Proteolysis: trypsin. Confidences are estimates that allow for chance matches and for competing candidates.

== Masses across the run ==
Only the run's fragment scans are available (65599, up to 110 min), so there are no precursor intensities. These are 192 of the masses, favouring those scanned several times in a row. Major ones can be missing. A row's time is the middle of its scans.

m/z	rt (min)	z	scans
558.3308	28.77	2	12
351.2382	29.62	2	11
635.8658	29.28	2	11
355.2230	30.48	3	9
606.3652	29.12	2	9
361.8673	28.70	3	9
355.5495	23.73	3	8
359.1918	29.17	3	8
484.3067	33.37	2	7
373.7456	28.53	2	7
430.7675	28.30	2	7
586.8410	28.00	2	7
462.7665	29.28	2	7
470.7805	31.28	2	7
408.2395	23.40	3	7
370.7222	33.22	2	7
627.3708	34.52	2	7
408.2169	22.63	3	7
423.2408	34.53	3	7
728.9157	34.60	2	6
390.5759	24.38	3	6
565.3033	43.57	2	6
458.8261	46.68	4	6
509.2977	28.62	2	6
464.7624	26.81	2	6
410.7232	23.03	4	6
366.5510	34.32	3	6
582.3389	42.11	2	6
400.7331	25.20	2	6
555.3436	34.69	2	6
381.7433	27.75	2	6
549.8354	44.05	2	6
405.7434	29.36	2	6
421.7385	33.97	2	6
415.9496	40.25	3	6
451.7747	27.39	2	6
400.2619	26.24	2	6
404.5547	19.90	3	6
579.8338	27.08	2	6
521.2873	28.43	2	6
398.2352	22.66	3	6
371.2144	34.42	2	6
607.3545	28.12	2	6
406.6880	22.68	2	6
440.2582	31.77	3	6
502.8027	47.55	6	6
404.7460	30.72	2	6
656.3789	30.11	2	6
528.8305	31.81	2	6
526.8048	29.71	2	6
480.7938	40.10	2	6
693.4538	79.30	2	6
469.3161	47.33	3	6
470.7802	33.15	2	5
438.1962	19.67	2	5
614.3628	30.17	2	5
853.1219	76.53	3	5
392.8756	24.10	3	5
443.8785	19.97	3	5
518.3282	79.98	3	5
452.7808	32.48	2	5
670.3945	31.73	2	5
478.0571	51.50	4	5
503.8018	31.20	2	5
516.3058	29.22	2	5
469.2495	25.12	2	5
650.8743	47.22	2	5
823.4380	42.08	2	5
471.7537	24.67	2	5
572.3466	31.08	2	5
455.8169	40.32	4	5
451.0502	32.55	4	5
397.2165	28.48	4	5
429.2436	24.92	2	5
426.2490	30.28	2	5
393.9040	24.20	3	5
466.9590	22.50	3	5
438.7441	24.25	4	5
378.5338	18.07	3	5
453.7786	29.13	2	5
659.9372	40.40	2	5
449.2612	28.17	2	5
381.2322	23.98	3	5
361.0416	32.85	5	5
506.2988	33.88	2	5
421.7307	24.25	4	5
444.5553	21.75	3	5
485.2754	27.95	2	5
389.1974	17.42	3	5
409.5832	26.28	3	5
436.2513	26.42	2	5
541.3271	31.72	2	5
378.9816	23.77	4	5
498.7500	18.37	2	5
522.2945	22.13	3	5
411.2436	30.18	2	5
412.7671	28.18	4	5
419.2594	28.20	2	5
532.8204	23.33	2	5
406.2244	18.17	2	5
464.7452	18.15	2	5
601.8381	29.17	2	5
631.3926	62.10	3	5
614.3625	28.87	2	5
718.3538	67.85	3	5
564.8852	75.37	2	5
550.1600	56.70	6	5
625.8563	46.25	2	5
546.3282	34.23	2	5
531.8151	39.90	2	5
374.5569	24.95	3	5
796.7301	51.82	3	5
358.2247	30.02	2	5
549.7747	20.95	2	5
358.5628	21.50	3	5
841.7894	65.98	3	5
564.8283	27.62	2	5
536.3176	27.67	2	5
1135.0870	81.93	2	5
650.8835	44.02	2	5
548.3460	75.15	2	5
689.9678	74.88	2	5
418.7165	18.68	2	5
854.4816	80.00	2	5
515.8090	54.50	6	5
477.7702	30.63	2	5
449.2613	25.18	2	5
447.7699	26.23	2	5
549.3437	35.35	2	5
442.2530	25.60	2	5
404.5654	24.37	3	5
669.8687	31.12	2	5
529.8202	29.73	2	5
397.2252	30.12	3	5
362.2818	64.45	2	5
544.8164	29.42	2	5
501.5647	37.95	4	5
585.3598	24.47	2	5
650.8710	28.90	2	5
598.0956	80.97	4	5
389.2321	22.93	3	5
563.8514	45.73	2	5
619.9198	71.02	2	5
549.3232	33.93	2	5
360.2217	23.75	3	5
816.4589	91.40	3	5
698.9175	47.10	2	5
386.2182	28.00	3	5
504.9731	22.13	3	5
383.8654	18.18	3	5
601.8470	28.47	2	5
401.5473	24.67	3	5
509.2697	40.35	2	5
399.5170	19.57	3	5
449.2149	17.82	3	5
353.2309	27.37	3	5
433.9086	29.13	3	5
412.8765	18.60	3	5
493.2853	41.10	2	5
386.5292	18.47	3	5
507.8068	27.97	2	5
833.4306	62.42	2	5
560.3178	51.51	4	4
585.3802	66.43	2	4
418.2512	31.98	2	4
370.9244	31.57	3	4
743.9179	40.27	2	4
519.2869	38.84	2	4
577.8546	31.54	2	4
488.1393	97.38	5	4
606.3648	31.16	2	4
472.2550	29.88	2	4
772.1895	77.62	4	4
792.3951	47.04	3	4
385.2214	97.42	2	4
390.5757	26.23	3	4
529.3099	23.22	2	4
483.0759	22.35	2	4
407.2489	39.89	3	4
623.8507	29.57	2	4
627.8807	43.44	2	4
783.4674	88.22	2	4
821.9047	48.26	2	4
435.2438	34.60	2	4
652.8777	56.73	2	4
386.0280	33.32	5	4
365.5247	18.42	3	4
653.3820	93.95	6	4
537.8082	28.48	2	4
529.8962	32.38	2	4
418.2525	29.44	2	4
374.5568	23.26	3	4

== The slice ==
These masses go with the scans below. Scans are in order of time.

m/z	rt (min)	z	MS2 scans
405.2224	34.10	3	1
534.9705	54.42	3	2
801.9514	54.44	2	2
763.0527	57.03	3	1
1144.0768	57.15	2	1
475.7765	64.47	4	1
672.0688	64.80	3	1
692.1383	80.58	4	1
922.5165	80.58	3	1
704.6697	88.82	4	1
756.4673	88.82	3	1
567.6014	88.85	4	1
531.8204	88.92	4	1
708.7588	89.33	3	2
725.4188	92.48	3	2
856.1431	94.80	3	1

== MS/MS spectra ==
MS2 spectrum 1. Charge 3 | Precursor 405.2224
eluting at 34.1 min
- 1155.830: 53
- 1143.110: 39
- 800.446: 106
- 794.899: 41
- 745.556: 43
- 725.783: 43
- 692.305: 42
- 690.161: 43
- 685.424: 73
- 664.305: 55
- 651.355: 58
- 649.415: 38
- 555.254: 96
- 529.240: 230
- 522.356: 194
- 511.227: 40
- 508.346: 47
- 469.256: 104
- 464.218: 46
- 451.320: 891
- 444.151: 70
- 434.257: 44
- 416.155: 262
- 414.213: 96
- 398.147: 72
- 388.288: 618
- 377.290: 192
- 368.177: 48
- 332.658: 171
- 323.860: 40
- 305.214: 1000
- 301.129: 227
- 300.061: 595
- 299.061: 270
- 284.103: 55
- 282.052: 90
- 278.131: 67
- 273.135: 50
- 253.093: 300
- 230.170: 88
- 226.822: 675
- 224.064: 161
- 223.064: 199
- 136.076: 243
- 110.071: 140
Interpreted peaks:
451.320: y1 +K(tmtpro)
522.356: y2 +A
685.424: y3 +Y
800.446: y4 +D
469.256: y5(2+) +H
414.213: b3 +LYH
529.240: b4 +D
692.305: b5 +Y
511.227: b4-18
664.305: a5
416.155: internal-YHD
110.071: imm(H)
136.076: imm(Y)
305.214: cleaved tag
Best match: LYHDYAK(tmtpro)
Confidence in the match: 0.99

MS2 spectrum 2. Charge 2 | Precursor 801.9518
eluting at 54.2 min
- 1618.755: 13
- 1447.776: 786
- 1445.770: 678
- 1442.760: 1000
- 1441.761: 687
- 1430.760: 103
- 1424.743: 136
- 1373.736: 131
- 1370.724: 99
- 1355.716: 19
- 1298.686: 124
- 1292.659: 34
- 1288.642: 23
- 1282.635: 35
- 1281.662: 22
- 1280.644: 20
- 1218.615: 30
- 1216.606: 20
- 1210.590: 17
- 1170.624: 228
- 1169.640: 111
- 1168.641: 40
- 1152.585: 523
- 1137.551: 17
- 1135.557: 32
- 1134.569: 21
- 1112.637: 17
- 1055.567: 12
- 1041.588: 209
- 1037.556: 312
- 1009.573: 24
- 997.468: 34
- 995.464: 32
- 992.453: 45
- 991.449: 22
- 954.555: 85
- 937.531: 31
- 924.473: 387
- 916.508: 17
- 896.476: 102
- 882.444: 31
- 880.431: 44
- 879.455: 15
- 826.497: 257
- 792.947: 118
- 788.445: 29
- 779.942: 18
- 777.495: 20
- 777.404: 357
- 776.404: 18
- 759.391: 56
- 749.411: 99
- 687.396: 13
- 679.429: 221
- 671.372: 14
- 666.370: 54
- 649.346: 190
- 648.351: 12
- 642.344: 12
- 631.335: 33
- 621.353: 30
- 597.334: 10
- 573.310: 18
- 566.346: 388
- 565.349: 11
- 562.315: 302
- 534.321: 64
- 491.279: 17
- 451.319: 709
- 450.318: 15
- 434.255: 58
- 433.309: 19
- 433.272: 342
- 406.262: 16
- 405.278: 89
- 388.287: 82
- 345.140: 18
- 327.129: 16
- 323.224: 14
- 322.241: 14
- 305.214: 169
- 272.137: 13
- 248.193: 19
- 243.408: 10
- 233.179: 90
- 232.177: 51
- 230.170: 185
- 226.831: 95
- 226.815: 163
Interpreted peaks:
451.319: y1 +K(tmtpro)
566.346: y2 +D
679.429: y3 +I
826.497: y4 +F
954.555: y5 +Q
1041.588: y6 +S
1170.624: y7 +E
433.272: b1 +(tmtpro)-Q
562.315: b2 +E
649.346: b3 +S
777.404: b4 +Q
924.473: b5 +F
1037.556: b6 +I
1152.585: b7 +D
433.309: y1-18
937.531: y5-17
631.335: b3-18
759.391: b4-18
1134.569: b7-18
1135.557: b7-17
405.278: a1
534.321: a2
621.353: a3
749.411: a4
896.476: a5
792.947: parent-18(2+)
327.129: internal-ESQ-18
345.140: internal-ESQ
305.214: cleaved tag
Best match: (tmtpro)-QESQFIDK(tmtpro)
Confidence in the match: 0.99

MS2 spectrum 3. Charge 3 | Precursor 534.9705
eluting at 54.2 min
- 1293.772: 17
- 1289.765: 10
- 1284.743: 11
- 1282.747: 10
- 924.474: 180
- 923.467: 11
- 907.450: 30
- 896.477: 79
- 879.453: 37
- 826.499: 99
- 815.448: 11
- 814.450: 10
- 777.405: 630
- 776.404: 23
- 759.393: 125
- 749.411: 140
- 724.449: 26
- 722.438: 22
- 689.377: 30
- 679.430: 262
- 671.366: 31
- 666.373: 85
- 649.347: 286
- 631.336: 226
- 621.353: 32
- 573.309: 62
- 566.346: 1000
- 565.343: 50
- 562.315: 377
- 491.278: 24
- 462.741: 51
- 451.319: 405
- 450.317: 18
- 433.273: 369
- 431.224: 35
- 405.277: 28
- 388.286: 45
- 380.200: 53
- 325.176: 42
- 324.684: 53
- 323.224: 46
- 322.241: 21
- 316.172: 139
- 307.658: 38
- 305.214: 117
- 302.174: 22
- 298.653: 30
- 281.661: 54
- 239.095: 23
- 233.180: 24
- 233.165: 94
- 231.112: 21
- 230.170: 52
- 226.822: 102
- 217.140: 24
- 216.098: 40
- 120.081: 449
Same neutral mass as scan 2, at another charge and at about the same time. Recurring here: scan 2's b2, b3, b4, b5, y1, y2, y3 and y4.
Interpreted peaks:
451.319: y1 +K(tmtpro)
566.346: y2 +D
679.430: y3 +I
826.499: y4 +F
433.273: b1 +(tmtpro)-Q
562.315: b2 +E
649.347: b3 +S
777.405: b4 +Q
924.474: b5 +F
631.336: b3-18
759.393: b4-18
907.450: b5-17
405.277: a1
621.353: a3
749.411: a4
896.477: a5
216.098: internal-SQ
120.081: imm(F)
305.214: cleaved tag
Best match: (tmtpro)-QESQFIDK(tmtpro)
Confidence in the match: 0.99

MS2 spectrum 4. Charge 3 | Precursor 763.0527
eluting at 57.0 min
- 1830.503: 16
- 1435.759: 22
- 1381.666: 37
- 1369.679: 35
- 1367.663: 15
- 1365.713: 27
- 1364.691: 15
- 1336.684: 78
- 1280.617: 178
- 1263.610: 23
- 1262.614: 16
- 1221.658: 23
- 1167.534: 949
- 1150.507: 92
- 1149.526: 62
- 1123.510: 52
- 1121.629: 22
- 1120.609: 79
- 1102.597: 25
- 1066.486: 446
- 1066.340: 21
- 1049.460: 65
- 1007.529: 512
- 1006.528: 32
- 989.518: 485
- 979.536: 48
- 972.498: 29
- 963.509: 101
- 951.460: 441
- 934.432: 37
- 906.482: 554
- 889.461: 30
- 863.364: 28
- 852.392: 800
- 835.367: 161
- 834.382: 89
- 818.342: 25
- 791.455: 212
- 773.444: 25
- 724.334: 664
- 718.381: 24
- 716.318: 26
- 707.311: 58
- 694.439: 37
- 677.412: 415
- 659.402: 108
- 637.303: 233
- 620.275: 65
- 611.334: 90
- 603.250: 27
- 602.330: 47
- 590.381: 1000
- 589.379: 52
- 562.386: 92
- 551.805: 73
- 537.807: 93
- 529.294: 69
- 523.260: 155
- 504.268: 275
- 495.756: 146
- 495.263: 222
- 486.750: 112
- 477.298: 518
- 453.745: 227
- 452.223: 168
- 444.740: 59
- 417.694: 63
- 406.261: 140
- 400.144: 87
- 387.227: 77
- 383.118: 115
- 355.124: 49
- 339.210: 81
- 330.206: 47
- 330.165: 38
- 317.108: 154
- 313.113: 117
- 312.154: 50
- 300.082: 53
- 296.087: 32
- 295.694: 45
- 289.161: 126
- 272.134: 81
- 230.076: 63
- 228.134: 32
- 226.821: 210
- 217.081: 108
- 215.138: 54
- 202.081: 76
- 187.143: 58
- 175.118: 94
Interpreted peaks:
175.118: y1 +R
289.161: y2 +N
452.223: y3 +Y
523.260: y4 +A
637.303: y5 +N
724.334: y6 +S
852.392: y7 +Q
951.460: y8 +V
1066.486: y9 +D
1167.534: y10 +T
1280.617: y11 +I
1381.666: y12 +T
406.261: b1 +(tmtpro)-T
477.298: b2 +A
590.381: b3 +L
677.412: b4 +S
791.455: b5 +N
906.482: b6 +D
1007.529: b7 +T
1120.609: b8 +I
1221.658: b9 +T
1336.684: b10 +D
1435.759: b11 +V
272.134: y2-17
620.275: y5-17
707.311: y6-17
834.382: y7-18
835.367: y7-17
417.694: y7-18(2+)
934.432: y8-17
1049.460: y9-17
1149.526: y10-18
1150.507: y10-17
1262.614: y11-18
659.402: b4-18
773.444: b5-18
889.461: b6-17
989.518: b7-18
1102.597: b8-18
562.386: a3
979.536: a7
187.143: internal-TI-28
202.081: internal-SN
215.138: internal-TI
217.081: internal-DT
228.134: internal-VQ
230.076: internal-ND
312.154: internal-DTI-18
317.108: internal-SND
330.165: internal-DTI
1263.610: y11-18+i
Best match: (tmtpro)-TALSNDTITDVQSNAYNR
Confidence in the match: 0.99

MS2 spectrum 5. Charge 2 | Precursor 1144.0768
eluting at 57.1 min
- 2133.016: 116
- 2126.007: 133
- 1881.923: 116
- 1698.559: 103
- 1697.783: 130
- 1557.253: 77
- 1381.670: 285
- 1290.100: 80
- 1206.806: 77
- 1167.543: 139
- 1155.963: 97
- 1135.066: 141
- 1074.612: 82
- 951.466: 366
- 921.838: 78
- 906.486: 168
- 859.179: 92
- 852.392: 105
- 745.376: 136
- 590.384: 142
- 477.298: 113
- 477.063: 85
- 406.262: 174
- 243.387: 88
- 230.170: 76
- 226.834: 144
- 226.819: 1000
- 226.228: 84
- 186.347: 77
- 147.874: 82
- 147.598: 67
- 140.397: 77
Same neutral mass as scan 4, in a different charge state and at about the same time. The peaks in common include scan 4's b1, b2, b3, b6, y7, y8, y10 and y12.
Interpreted peaks:
852.392: y7
951.466: y8 +V
1167.543: y10 +TD
1381.670: y12 +TI
1697.783: y15 +SND
406.262: b1 +(tmtpro)-T
477.298: b2 +A
590.384: b3 +L
906.486: b6 +SND
1135.066: parent-18(2+)
Best match: (tmtpro)-TALSNDTITDVQSNAYNR
Confidence in the match: 0.90

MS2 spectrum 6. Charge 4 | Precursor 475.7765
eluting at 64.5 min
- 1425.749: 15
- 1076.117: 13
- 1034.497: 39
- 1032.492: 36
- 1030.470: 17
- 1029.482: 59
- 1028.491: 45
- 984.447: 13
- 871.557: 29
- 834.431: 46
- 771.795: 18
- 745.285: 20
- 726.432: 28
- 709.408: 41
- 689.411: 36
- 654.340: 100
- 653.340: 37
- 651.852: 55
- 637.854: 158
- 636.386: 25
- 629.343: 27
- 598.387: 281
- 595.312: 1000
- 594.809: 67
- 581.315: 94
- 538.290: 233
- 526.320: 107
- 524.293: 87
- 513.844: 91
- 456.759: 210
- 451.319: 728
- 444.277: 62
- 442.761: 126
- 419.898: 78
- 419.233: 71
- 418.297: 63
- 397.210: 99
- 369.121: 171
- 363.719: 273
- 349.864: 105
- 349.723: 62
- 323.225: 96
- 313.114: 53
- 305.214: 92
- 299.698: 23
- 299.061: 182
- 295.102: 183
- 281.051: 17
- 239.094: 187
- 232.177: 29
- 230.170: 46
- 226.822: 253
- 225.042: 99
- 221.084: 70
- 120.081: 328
Interpreted peaks:
451.319: y1 +K(tmtpro)
598.387: y2 +F
299.698: y2(2+)
726.432: b3 +(tmtpro)-RQH
363.719: b3(2+)
456.759: b4(2+) +W
538.290: b5(2+) +Y
595.312: b6(2+) +N
397.210: b6(3+)
651.852: b7(2+) +L
709.408: b3-17
120.081: imm(F)
305.214: cleaved tag
Best match: (tmtpro)-RQHWYNLFK(tmtpro)
Confidence in the match: 0.90

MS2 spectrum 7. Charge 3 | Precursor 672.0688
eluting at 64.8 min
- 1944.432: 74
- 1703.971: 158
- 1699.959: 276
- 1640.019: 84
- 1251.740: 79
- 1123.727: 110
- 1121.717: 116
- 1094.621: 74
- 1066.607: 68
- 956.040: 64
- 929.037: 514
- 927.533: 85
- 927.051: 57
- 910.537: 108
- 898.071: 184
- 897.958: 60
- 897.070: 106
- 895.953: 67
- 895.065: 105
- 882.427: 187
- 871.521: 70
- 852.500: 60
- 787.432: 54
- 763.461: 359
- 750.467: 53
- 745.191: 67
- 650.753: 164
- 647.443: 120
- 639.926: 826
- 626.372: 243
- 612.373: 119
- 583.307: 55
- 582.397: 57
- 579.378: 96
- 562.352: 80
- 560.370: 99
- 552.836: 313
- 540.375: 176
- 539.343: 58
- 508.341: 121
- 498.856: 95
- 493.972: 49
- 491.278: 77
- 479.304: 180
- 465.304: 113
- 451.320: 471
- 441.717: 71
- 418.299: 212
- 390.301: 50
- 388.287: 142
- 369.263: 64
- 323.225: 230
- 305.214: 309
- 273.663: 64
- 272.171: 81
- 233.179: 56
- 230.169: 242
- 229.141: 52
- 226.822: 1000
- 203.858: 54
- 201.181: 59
Interpreted peaks:
451.320: y1 +K(tmtpro)
579.378: y2 +Q
763.461: y4 +PS
910.537: y5 +F
369.263: b1(2+) +(tmtpro)-K(tmtpro)
479.304: b3(2+) +GY
552.836: b4(2+) +F
1251.740: b5 +F
626.372: b5(2+)
562.352: y2-17
305.214: cleaved tag
Best match: (tmtpro)-K(tmtpro)GYFFPSQK(tmtpro)
Confidence in the match: 0.90

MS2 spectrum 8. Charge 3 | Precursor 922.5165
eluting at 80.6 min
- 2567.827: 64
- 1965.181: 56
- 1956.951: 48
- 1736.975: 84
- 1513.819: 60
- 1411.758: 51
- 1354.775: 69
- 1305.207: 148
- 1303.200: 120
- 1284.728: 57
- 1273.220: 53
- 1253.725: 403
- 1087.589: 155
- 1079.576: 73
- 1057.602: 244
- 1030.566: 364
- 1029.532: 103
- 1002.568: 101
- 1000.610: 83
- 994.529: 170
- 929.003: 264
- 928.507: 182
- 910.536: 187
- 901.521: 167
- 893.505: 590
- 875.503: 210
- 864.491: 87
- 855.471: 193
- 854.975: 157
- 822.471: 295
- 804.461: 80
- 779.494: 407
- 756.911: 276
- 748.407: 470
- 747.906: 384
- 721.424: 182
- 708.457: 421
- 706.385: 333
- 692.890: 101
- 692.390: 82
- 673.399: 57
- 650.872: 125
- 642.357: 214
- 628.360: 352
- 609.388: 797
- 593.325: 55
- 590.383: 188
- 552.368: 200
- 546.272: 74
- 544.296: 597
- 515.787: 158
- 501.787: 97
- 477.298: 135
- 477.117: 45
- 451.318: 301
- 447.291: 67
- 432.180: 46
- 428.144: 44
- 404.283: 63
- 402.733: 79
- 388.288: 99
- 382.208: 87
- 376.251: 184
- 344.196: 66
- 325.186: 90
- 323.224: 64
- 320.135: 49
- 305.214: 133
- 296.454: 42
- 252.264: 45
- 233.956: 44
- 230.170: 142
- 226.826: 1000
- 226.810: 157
Interpreted peaks:
451.318: y1 +K(tmtpro)
552.368: y2 +T
609.388: y3 +G
708.457: y4 +V
779.494: y5 +A
910.536: y6 +M
1057.602: y7 +F
1253.725: y9 +PV
1354.775: y10 +T
376.251: b1 +(tmtpro)-A
477.298: b2 +T
590.383: b3 +L
721.424: b4 +M
822.471: b5 +T
893.505: b6 +A
1030.566: b7 +H
515.787: b7(2+)
1087.589: b8 +G
544.296: b8(2+)
642.357: b10(2+) +PV
1411.758: b11 +Q
706.385: b11(2+)
756.911: b12(2+) +T
854.975: b14(2+) +PV
928.507: b15(2+) +F
1079.576: y18-18(2+)
804.461: b5-18
875.503: b6-18
747.906: b12-18(2+)
1002.568: a7
325.186: internal-PVQ
344.196: internal-PVF
382.208: internal-GPVQ
546.272: internal-PVFMA
305.214: cleaved tag
748.407: b12-18(2+)+i
855.471: b14(2+)+i
929.003: b15(2+)+i
Best match: (tmtpro)-ATLMTAHGPVQTPVFMAVGTK(tmtpro)
Confidence in the match: 0.99

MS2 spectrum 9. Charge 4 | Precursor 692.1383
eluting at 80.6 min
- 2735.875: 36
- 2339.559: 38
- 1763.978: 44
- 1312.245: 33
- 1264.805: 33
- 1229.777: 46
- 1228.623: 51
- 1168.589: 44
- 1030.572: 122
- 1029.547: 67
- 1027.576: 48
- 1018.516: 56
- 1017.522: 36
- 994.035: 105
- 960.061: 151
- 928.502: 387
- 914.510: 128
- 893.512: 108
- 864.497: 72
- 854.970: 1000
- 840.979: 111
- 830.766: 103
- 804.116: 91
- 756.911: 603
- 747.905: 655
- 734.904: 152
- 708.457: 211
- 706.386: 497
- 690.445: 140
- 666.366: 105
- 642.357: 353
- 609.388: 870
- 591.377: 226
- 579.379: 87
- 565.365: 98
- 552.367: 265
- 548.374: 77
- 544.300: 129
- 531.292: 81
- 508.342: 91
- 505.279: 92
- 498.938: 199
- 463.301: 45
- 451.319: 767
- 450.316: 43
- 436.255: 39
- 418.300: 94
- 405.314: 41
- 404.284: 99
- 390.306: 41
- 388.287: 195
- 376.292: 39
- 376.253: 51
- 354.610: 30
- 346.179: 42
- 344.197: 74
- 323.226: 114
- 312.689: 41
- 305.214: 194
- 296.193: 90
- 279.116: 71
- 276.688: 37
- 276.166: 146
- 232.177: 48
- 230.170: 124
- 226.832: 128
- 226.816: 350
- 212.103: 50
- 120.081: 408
The same neutral mass as scan 8, at another charge and at about the same time. Shared peaks include scan 8's b11(2+), b12(2+), b14(2+), b15(2+), y1, y2, y3 and y4.
Interpreted peaks:
451.319: y1 +K(tmtpro)
552.367: y2 +T
276.688: y2(2+)
609.388: y3 +G
708.457: y4 +V
376.253: b1 +(tmtpro)-A
893.512: b6
1030.572: b7 +H
544.300: b8(2+) +G
642.357: b10(2+) +PV
706.386: b11(2+) +Q
756.911: b12(2+) +T
854.970: b14(2+) +PV
928.502: b15(2+) +F
994.035: b16(2+) +M
1029.547: b17(2+) +A
591.377: y3-18
296.193: y3-18(2+)
690.445: y4-18
747.905: b12-18(2+)
279.116: internal-FM
344.197: internal-PVF
346.179: internal-TLM
120.081: imm(F)
305.214: cleaved tag
Best match: (tmtpro)-ATLMTAHGPVQTPVFMAVGTK(tmtpro)
Confidence in the match: 0.99

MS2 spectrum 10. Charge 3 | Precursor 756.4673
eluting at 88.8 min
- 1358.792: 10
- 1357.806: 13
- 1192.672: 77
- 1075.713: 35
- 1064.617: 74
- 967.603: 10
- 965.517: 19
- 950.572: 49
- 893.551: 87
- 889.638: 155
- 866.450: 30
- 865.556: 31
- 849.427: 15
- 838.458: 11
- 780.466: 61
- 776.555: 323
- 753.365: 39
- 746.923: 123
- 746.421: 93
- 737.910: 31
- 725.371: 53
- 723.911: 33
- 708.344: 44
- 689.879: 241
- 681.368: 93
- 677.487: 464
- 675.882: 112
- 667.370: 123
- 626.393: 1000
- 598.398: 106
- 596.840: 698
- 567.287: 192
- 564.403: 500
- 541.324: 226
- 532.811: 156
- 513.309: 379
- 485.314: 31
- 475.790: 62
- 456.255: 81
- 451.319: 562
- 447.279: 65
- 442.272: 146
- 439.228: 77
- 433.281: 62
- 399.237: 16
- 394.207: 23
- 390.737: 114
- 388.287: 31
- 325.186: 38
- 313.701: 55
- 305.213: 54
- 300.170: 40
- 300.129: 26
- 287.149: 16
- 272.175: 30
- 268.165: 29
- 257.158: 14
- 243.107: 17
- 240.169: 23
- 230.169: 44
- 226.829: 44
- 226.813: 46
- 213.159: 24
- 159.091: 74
Interpreted peaks:
451.319: y1 +K(tmtpro)
564.403: y2 +L
677.487: y3 +L
776.555: y4 +V
889.638: y5 +L
1075.713: y6 +W
442.272: b1 +(tmtpro)-H
513.309: b2 +A
257.158: b2(2+)
626.393: b3 +L
313.701: b3(2+)
780.466: b5 +PG
390.737: b5(2+)
893.551: b6 +L
447.279: b6(2+)
950.572: b7 +G
475.790: b7(2+)
1064.617: b8 +N
532.811: b8(2+)
1192.672: b9 +Q
596.840: b9(2+)
689.879: b10(2+) +W
746.421: b11(2+) +L
1357.806: y9-17
681.368: b10-17(2+)
737.910: b11-17(2+)
485.314: a2
598.398: a3
865.556: a6
213.159: internal-LV
243.107: internal-NQ
268.165: internal-LPG
272.175: internal-WL-28
300.129: internal-GNQ
300.170: internal-WL
325.186: internal-PGLG
399.237: internal-WLV
439.228: internal-PGLGN
567.287: internal-PGLGNQ
159.091: imm(W)
305.213: cleaved tag
746.923: b11(2+)+i
Best match: (tmtpro)-HALPGLGNQWLVLLK(tmtpro)
Confidence in the match: 0.99

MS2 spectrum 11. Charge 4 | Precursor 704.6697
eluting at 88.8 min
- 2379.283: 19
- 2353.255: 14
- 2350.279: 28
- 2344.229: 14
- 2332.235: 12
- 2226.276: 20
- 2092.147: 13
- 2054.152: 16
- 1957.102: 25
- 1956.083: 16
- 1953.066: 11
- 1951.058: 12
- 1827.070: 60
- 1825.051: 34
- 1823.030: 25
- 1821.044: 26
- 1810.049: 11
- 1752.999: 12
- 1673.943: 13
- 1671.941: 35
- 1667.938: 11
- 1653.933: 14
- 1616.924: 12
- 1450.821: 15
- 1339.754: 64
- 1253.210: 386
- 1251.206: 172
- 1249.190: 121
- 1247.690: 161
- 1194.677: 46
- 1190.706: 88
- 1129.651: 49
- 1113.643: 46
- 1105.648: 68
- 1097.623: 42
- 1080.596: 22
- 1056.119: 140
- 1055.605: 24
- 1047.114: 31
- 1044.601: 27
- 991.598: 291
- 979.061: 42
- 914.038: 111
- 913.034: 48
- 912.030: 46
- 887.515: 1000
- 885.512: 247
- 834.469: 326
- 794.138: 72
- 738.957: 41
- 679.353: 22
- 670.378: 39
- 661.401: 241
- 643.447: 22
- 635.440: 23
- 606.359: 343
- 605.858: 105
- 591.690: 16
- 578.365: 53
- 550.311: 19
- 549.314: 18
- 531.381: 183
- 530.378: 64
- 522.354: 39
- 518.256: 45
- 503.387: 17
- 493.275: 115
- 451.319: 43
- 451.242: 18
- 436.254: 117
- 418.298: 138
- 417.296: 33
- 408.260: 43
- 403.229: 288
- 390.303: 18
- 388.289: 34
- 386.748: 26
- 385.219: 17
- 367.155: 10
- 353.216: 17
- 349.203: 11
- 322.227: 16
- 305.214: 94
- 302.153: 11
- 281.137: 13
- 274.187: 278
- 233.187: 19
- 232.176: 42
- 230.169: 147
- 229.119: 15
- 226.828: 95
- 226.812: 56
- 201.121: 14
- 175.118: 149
Interpreted peaks:
175.118: y1 +R
274.187: y2 +V
403.229: y3 +E
518.256: y4 +D
1097.623: y6 +FK(tmtpro)
549.314: y6(2+)
605.858: y7(2+) +L
1339.754: y8 +E
670.378: y8(2+)
991.598: y11(2+) +PLK(tmtpro)
661.401: y11(3+)
1056.119: y12(2+) +E
1105.648: y13(2+) +V
1190.706: y15(2+) +GL
794.138: y15(3+)
436.254: b1 +(tmtpro)-M
493.275: b2 +G
606.359: b3 +L
834.469: b5 +VE
1044.601: b7 +PL
738.957: b8(2+) +K(tmtpro)
385.219: y3-18
1080.596: y6-17
1047.114: y12-18(2+)
408.260: a1
578.365: a3
201.121: internal-VE-28
229.119: internal-VE
643.447: internal-PLK(tmtpro)
305.214: cleaved tag
Best match: (tmtpro)-MGLVEPLK(tmtpro)ELFK(tmtpro)DEVR
Confidence in the match: 0.99

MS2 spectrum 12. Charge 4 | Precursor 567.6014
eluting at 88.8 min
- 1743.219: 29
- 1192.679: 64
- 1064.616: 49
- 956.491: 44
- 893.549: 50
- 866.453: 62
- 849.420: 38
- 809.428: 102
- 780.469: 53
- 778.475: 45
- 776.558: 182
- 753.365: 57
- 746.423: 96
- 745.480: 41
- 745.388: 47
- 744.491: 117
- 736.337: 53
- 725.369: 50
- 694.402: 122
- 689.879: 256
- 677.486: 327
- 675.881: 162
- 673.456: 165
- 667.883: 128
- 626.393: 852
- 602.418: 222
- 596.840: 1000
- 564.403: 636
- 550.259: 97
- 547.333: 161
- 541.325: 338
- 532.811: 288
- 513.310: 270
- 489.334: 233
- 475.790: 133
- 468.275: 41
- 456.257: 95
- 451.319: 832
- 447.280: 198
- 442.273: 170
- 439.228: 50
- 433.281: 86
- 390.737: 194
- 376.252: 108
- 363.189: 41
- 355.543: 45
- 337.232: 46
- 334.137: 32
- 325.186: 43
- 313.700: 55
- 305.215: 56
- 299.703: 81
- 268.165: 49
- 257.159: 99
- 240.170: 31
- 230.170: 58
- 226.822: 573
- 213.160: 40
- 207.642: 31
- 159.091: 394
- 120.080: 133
Same neutral mass as scan 10, in a different charge state and at about the same time. Shared peaks include scan 10's b9, b9(2+), b10(2+), b11(2+), y1, y2, y3 and y4.
Interpreted peaks:
451.319: y1 +K(tmtpro)
564.403: y2 +L
677.486: y3 +L
776.558: y4 +V
442.273: b1 +(tmtpro)-H
513.310: b2 +A
257.159: b2(2+)
626.393: b3 +L
313.700: b3(2+)
780.469: b5 +PG
390.737: b5(2+)
893.549: b6 +L
447.280: b6(2+)
475.790: b7(2+) +G
1064.616: b8 +N
532.811: b8(2+)
1192.679: b9 +Q
596.840: b9(2+)
689.879: b10(2+) +W
746.423: b11(2+) +L
213.160: internal-LV
268.165: internal-LPG
325.186: internal-PGLG
439.228: internal-PGLGN
159.091: imm(W)
305.215: cleaved tag
Best match: (tmtpro)-HALPGLGNQWLVLLK(tmtpro)
Confidence in the match: 0.99

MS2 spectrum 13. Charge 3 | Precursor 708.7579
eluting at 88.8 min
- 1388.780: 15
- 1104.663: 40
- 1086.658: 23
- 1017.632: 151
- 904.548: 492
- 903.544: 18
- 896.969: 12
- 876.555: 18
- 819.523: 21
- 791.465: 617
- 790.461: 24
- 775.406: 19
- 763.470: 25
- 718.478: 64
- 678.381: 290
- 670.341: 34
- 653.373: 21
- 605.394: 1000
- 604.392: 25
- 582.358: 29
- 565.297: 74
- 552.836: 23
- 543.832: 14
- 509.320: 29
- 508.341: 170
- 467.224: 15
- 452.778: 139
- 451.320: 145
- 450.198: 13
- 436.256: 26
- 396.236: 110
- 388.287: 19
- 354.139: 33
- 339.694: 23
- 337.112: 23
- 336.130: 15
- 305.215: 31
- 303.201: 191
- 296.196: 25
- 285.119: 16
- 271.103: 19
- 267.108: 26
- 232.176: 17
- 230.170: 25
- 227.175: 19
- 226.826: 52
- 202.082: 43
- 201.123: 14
Interpreted peaks:
451.320: y1 +K(tmtpro)
508.341: y2 +G
605.394: y3 +P
303.201: y3(2+)
718.478: y4 +L
819.523: y5 +T
436.256: b1 +(tmtpro)-M
565.297: b2 +E
678.381: b3 +L
791.465: b4 +L
904.548: b5 +L
1017.632: b6 +L
1104.663: b7 +S
1086.658: b7-18
1388.780: b10-18
763.470: a4
876.555: a5
201.123: internal-LS
202.082: internal-SN
227.175: internal-LL
305.215: cleaved tag
Best match: (tmtpro)-MELLLLSNSTLPGK(tmtpro)
Confidence in the match: 0.99

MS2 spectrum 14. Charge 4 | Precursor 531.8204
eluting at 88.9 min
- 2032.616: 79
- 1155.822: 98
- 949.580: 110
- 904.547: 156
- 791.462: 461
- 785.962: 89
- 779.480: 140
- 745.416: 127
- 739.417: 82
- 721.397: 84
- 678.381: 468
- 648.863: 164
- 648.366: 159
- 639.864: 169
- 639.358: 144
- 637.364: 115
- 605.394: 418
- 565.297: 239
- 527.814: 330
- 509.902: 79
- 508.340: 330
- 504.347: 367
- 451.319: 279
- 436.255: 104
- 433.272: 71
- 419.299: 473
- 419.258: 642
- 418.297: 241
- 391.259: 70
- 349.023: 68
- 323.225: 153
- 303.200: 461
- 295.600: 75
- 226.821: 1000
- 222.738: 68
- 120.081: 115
The same neutral mass as scan 13, in a different charge state and at about the same time. The peaks in common include that scan's b2, b3, b4, b5, y1, y2, y3 and y3(2+).
Interpreted peaks:
451.319: y1 +K(tmtpro)
508.340: y2 +G
605.394: y3 +P
303.200: y3(2+)
436.255: b1 +(tmtpro)-M
565.297: b2 +E
678.381: b3 +L
791.462: b4 +L
904.547: b5 +L
Best match: (tmtpro)-MELLLLSNSTLPGK(tmtpro)
Confidence in the match: 0.99

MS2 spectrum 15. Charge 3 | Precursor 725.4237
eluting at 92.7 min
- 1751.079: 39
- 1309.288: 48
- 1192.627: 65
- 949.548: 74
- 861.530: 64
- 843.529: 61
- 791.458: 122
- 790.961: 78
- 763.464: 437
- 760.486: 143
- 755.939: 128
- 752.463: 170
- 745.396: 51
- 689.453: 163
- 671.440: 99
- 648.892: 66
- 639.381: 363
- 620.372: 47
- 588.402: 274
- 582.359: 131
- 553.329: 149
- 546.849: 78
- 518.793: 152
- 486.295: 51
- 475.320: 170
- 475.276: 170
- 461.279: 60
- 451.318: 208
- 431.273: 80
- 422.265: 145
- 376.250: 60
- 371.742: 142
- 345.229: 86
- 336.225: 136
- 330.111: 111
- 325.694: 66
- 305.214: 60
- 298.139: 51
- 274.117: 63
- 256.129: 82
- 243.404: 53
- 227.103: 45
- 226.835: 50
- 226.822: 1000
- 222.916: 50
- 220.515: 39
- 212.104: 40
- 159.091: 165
Interpreted peaks:
451.318: y1 +K(tmtpro)
582.359: y2 +M
639.381: y3 +G
752.463: y4 +L
553.329: b2 +(tmtpro)-TF
763.464: b4 +PL
949.548: b5 +W
1192.627: b8-18
159.091: imm(W)
305.214: cleaved tag
Best match: (tmtpro)-TFPLWSSSLVLGMK(tmtpro)
Confidence in the match: 0.98

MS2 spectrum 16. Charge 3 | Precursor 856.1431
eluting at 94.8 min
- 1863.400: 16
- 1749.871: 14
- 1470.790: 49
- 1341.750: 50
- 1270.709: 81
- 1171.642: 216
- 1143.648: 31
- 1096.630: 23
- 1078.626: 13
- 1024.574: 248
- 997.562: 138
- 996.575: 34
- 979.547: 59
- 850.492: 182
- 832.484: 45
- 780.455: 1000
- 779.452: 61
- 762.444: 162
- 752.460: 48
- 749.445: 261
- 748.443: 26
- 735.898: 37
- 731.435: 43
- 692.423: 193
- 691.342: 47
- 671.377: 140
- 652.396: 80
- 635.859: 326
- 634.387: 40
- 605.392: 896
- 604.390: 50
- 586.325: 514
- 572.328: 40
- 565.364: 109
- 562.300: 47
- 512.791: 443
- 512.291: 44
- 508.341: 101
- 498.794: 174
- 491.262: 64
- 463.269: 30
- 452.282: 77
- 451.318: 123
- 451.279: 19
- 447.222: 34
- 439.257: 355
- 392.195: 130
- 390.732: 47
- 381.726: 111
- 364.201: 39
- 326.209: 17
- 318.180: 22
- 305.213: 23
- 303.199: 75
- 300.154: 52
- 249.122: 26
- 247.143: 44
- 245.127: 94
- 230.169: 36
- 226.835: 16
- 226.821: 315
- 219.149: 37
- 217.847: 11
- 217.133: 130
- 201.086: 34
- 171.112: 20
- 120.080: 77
Interpreted peaks:
451.318: y1 +K(tmtpro)
508.341: y2 +G
605.392: y3 +P
303.199: y3(2+)
692.423: y4 +S
749.445: y5 +G
850.492: y6 +T
997.562: y7 +F
1096.630: y8 +V
452.282: b1 +(tmtpro)-F
565.364: b2 +L
652.396: b3 +S
780.455: b4 +Q
1024.574: b6 +PF
1171.642: b7 +F
1270.709: b8 +V
1341.750: b9 +A
1470.790: b10 +E
731.435: y5-18
832.484: y6-18
979.547: y7-18
1078.626: y8-18
634.387: b3-18
762.444: b4-18
752.460: a4
996.575: a6
1143.648: a7
171.112: internal-VA
201.086: internal-AE
217.133: internal-PF-28
219.149: internal-FV-28
245.127: internal-PF
247.143: internal-FV
249.122: internal-FT
300.154: internal-VAE
318.180: internal-FVA
392.195: internal-PFF
447.222: internal-FVAE
491.262: internal-PFFV
562.300: internal-PFFVA
691.342: internal-PFFVAE
120.080: imm(F)
305.213: cleaved tag
Best match: (tmtpro)-FLSQPFFVAEVFTGSPGK(tmtpro)
Confidence in the match: 0.99

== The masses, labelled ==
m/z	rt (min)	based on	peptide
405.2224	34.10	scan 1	LYHDYAK(tmtpro)
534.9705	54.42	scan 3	(tmtpro)-QESQFIDK(tmtpro)
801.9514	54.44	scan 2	(tmtpro)-QESQFIDK(tmtpro)
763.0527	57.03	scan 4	(tmtpro)-TALSNDTITDVQSNAYNR
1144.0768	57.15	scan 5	(tmtpro)-TALSNDTITDVQSNAYNR
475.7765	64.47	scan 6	(tmtpro)-RQHWYNLFK(tmtpro)
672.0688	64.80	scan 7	(tmtpro)-K(tmtpro)GYFFPSQK(tmtpro)
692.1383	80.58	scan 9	(tmtpro)-ATLMTAHGPVQTPVFMAVGTK(tmtpro)
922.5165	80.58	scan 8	(tmtpro)-ATLMTAHGPVQTPVFMAVGTK(tmtpro)
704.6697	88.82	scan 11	(tmtpro)-MGLVEPLK(tmtpro)ELFK(tmtpro)DEVR
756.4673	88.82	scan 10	(tmtpro)-HALPGLGNQWLVLLK(tmtpro)
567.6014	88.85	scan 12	(tmtpro)-HALPGLGNQWLVLLK(tmtpro)
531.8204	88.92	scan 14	(tmtpro)-MELLLLSNSTLPGK(tmtpro)
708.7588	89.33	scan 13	(tmtpro)-MELLLLSNSTLPGK(tmtpro)
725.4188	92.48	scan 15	(tmtpro)-TFPLWSSSLVLGMK(tmtpro)
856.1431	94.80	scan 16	(tmtpro)-FLSQPFFVAEVFTGSPGK(tmtpro)